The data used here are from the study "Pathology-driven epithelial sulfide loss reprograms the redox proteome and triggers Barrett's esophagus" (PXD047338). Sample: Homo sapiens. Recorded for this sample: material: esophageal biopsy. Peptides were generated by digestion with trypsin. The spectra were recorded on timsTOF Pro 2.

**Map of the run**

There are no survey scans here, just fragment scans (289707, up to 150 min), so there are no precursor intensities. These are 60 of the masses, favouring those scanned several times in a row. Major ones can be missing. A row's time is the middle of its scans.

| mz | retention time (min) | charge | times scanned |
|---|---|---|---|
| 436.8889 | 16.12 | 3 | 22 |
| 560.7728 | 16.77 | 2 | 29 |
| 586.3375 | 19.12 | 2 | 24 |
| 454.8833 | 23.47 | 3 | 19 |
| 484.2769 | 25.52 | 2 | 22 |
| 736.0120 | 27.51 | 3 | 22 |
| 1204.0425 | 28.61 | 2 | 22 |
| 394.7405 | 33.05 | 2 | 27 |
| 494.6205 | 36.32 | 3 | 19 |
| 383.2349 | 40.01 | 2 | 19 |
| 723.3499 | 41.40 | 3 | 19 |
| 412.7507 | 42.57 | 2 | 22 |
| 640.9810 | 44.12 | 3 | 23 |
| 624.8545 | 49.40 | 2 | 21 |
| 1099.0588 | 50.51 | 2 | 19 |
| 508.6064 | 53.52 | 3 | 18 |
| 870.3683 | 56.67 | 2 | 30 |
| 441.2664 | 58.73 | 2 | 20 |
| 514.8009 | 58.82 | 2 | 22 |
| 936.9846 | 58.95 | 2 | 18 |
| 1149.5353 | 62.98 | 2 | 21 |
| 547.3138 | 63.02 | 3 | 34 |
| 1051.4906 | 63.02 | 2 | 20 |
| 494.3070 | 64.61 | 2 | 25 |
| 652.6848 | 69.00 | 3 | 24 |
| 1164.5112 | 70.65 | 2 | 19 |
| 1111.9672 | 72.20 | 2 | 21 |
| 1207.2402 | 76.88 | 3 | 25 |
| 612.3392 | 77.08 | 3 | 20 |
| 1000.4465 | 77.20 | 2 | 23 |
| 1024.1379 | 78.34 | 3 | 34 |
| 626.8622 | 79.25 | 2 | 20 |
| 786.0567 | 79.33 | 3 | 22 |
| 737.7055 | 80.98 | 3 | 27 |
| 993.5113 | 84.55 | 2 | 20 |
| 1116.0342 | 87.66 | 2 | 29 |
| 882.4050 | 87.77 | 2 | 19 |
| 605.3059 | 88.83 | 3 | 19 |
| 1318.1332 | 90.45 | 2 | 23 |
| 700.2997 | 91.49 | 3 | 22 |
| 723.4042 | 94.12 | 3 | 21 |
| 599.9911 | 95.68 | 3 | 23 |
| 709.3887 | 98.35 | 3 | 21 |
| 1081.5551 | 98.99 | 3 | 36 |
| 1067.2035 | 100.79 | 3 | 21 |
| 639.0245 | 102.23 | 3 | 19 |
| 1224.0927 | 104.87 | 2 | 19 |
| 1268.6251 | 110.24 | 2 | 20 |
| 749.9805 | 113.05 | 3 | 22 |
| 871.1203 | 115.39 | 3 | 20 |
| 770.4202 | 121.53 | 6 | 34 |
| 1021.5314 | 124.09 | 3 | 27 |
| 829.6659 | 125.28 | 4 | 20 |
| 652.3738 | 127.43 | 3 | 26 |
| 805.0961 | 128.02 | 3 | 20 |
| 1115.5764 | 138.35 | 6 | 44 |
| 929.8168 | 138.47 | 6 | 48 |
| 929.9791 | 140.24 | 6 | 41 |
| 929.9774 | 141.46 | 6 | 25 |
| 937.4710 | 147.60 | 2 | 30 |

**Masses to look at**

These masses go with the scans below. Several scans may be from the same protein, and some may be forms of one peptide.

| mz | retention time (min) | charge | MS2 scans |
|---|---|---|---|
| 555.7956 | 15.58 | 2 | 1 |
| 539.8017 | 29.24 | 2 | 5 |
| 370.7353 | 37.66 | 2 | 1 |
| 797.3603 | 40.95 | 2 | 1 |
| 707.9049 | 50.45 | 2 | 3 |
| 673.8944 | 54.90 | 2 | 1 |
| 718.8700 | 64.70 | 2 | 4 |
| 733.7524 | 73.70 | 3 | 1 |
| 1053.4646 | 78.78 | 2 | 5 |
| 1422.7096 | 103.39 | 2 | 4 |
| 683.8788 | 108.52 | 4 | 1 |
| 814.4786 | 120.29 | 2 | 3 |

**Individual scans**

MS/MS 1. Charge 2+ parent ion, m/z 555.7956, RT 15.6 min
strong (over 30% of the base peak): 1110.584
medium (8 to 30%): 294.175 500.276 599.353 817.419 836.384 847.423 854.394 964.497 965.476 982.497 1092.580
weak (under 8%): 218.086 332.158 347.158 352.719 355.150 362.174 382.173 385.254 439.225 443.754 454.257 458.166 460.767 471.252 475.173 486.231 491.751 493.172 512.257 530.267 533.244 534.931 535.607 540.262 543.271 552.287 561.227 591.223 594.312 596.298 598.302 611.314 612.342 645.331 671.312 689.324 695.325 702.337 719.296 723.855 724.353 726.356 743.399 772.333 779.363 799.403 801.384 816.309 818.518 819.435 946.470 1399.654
Labelled peaks: 512.257 y3; 611.314 y4; 726.356 y5; 854.394 y7; 982.497 y8; 491.751 y8++; 385.254 b4; 500.276 b5; 599.353 b6; 817.419 b7; 964.497 b8; 779.363 y6-H2O; 836.384 y7-H2O; 965.476 y8-NH3; 799.403 b7-H2O; 946.470 b8-H2O
Proposed peptide: KKGADVW(diox)FK 0.90

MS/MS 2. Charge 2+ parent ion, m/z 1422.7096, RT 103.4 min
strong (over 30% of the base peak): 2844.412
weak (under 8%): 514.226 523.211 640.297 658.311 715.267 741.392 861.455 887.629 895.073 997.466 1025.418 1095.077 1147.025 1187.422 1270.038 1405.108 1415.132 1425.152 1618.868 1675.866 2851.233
Labelled peaks: 861.455 y8; 1675.866 y16; 658.311 b7; 997.466 b10; 640.297 b7-H2O; 2844.412 prec
Proposed peptide: EVGGSEVPEIATGTAETEILGTQEIASR 0.60; else another sequence or form 0.40

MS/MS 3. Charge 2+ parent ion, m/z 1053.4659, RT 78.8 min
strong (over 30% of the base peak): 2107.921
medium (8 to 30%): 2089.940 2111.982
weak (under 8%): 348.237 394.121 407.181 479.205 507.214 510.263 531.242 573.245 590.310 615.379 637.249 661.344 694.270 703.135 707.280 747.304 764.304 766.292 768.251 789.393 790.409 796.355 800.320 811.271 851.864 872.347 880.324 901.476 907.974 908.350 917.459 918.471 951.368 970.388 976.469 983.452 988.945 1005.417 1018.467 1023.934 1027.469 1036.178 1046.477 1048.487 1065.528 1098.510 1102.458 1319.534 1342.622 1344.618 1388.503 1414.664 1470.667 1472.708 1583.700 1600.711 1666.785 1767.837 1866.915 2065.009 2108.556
Labelled peaks: 590.310 y5; 661.344 y6; 789.393 y7; 917.459 y8; 1342.622 y11; 1470.667 y13; 394.121 b3; 507.214 b4; 764.304 b7
Proposed peptide: YDDIEGAN(deam)YFQQANELSK 0.45; else YDDIEGANYFQ(deam)QANELSK 0.30; else YDDIEGANYFQQ(deam)ANELSK 0.10; else another sequence or form 0.15

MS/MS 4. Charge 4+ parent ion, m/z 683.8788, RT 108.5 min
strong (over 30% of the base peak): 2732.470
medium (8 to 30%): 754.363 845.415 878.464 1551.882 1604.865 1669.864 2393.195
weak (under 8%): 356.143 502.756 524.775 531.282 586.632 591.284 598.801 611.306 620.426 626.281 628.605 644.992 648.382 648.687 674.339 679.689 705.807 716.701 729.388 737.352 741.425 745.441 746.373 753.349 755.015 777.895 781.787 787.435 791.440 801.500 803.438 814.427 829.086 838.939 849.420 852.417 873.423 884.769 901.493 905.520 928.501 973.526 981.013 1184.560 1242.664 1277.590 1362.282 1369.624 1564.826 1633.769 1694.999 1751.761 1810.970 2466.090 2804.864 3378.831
Labelled peaks: 531.282 y5; 791.440 y7; 878.464 y8; 648.382 b6; 1604.865 b14; 973.526 y9-H2O; 1564.826 y14-NH3; 838.939 y15-H2O++; 905.520 b8-H2O; 2732.470 prec
Proposed peptide: RPPSPIKFDLNEPLHLSFLQNAAK 0.60; else another sequence or form 0.40

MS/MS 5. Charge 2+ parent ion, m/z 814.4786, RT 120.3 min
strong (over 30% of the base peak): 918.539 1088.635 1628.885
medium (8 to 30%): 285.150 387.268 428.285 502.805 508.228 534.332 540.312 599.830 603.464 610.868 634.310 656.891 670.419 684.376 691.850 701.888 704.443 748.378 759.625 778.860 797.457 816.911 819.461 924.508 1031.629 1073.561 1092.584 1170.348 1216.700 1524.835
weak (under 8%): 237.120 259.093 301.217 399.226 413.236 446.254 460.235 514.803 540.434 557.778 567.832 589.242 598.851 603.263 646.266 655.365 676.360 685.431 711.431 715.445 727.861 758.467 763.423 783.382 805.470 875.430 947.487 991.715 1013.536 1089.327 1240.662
Labelled peaks: 387.268 y3; 534.332 y4; 704.443 y6; 819.461 y7; 918.539 y8; 1031.629 y9; 1088.635 y10; 1216.700 y11; 540.312 b5; 924.508 b9; 805.470 prec-H2O++
Proposed peptide: LIGQQGLVDGLFLVR 0.99

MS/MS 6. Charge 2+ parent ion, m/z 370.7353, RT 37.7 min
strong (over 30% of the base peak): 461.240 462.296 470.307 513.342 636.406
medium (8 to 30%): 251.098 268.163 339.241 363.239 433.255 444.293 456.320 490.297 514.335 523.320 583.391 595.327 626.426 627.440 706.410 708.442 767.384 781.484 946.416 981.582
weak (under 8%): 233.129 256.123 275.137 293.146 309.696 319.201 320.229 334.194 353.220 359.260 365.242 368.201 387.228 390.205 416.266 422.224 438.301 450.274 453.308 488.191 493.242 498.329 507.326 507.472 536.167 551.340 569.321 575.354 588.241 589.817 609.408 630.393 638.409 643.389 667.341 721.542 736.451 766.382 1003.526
Labelled peaks: 359.260 y3; 456.320 y4; 513.342 y5; 626.426 y6; 609.408 y6-NH3
Proposed peptide: NIGPLVK 0.65; else another sequence or form 0.35

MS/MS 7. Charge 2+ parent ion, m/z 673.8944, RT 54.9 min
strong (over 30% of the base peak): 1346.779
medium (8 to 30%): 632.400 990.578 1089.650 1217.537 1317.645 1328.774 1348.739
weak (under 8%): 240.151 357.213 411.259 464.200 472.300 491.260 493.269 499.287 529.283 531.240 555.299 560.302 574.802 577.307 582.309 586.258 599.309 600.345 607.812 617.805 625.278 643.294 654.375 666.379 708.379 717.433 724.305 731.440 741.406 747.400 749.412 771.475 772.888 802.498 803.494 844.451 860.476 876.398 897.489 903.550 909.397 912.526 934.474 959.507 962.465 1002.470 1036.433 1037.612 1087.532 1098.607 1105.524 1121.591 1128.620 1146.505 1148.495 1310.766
Labelled peaks: 632.400 y6; 802.498 y8; 903.550 y9; 990.578 y10; 1089.650 y11; 357.213 b3; 599.309 b6-NH3; 1346.779 prec
Proposed peptide: EKVSTAVLSITAK 0.90

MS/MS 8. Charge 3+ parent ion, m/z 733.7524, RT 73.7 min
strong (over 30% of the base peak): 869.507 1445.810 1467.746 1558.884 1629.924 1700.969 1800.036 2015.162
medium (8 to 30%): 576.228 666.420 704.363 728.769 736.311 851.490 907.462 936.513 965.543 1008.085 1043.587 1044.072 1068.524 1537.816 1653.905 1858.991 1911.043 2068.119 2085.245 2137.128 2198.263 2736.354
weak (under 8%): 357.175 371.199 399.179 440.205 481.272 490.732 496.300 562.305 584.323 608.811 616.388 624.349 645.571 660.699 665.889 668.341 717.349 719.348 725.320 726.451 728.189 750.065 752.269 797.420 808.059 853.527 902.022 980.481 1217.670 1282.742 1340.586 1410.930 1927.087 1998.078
Labelled peaks: 616.388 y5; 869.507 y8; 665.889 y12++; 1445.810 y13; 1558.884 y14; 1629.924 y15; 1700.969 y16; 1800.036 y17; 2015.162 y19; 1008.085 y19++; 1043.587 y20++; 1911.043 y18-NH3; 1998.078 y19-NH3; 2068.119 y20-H2O; 481.272 b5-H2O; 965.543 b10-NH3; 357.175 int(GVEA)
Proposed peptide: IASQVAALDLGYKPGVEAIRK 0.99

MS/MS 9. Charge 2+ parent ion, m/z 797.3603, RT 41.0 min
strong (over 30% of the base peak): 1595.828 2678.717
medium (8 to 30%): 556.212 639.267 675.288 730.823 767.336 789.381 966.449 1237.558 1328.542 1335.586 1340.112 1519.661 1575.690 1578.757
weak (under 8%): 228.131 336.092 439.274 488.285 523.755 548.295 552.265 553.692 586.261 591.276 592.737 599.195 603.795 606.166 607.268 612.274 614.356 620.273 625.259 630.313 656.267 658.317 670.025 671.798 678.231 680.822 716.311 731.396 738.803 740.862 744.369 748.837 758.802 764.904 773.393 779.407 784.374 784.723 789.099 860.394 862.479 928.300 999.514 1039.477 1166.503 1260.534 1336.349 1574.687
Labelled peaks: 966.449 y9; 1166.503 y11; 1237.558 y12; 228.131 b2; 784.374 b8; 675.288 y13-NH3++; 738.803 y14-H2O++; 767.336 b8-NH3
Proposed peptide: VQEAEAGVWGM(ox)SEGK 0.90

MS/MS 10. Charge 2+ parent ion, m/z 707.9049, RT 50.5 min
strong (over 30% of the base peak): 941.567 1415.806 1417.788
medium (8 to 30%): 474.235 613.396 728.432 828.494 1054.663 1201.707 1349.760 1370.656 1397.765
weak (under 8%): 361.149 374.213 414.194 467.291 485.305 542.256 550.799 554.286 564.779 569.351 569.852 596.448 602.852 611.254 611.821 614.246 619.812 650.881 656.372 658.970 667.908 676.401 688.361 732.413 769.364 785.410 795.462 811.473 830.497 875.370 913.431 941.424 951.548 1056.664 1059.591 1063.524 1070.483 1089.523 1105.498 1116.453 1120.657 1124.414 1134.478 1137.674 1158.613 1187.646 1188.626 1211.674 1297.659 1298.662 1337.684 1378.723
Labelled peaks: 613.396 y6; 828.494 y8; 941.567 y9; 1054.663 y10; 1201.707 y11; 650.881 y12++; 361.149 b3; 474.235 b4; 688.361 b6; 811.473 y8-NH3; 467.291 int(PVAAK)
Proposed peptide: NVM(ox)ILTNPVAAKK 0.99

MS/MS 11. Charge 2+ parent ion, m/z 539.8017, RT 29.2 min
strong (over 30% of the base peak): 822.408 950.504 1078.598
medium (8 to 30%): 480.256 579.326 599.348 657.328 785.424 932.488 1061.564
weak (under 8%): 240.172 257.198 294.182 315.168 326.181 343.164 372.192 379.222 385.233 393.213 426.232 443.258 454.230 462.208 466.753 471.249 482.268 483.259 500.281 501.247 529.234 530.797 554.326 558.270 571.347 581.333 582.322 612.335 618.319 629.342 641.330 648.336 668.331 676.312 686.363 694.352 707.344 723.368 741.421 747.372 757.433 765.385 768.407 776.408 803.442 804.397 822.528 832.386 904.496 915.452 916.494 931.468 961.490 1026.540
Relative to scan 1, this peptide measures about 31.99 Da lighter. Shared peaks include that scan's b5 and b6. Moved by the same mass: that scan's b7 to 785.424, b8 to 932.488, y4 to 579.326, y5 to 694.352, y7 to 822.408.
Labelled peaks: 294.182 y2; 480.256 y3; 579.326 y4; 694.352 y5; 765.385 y6; 822.408 y7; 950.504 y8; 257.198 b2; 500.281 b5; 599.348 b6; 785.424 b7; 393.213 b7++; 932.488 b8; 466.753 b8++; 747.372 y6-H2O; 804.397 y7-H2O; 240.172 b2-NH3; 482.268 b5-H2O; 483.259 b5-NH3; 581.333 b6-H2O; 582.322 b6-NH3; 768.407 b7-NH3; 915.452 b8-NH3; 757.433 a7; 904.496 a8; 530.797 prec-H2O++; 1078.598 prec
Proposed peptide: KKGADVWFK 0.99

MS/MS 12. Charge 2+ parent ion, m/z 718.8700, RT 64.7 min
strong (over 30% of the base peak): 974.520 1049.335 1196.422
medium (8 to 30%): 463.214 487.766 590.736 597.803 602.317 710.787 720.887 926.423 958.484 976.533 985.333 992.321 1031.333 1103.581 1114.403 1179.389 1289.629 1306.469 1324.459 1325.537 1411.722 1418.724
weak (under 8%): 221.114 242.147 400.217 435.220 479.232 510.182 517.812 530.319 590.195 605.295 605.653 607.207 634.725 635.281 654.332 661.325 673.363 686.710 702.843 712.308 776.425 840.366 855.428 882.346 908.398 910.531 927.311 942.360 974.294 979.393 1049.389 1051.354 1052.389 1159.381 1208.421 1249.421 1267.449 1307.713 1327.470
Labelled peaks: 530.319 y5; 776.425 y7; 974.520 y9; 487.766 y9++; 1103.581 y10; 463.214 b4; 661.325 b6; 910.531 y9-CH4SO; 435.220 a4
Proposed peptide: YGIEPTM(ox)VVQGVK 0.90

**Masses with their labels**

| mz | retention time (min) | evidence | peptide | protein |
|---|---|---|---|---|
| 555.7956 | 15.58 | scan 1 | KKGADVW(diox)FK | S100A8 |
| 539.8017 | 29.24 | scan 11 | KKGADVWFK | S100A8 |
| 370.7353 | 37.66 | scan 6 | NIGPLVK (uncertain) | NDUFS1, if the peptide is right |
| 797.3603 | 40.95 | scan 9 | VQEAEAGVWGM(ox)SEGK | EHBP1L1 |
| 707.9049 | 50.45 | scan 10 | NVM(ox)ILTNPVAAKK | TES |
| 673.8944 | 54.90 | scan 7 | EKVSTAVLSITAK | PSMD1 |
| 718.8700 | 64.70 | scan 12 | YGIEPTM(ox)VVQGVK | UBA6 |
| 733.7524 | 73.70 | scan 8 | IASQVAALDLGYKPGVEAIRK | NDUFS1 |
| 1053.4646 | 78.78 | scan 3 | YDDIEGAN(deam)YFQQANELSK (only a guess) | NDUFS1, if the peptide is right |
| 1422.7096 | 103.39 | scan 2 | EVGGSEVPEIATGTAETEILGTQEIASR (uncertain) | EHBP1L1, if the peptide is right |
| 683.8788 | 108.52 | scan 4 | RPPSPIKFDLNEPLHLSFLQNAAK (uncertain) | UBA6, if the peptide is right |
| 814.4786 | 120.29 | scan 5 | LIGQQGLVDGLFLVR | GRB7 |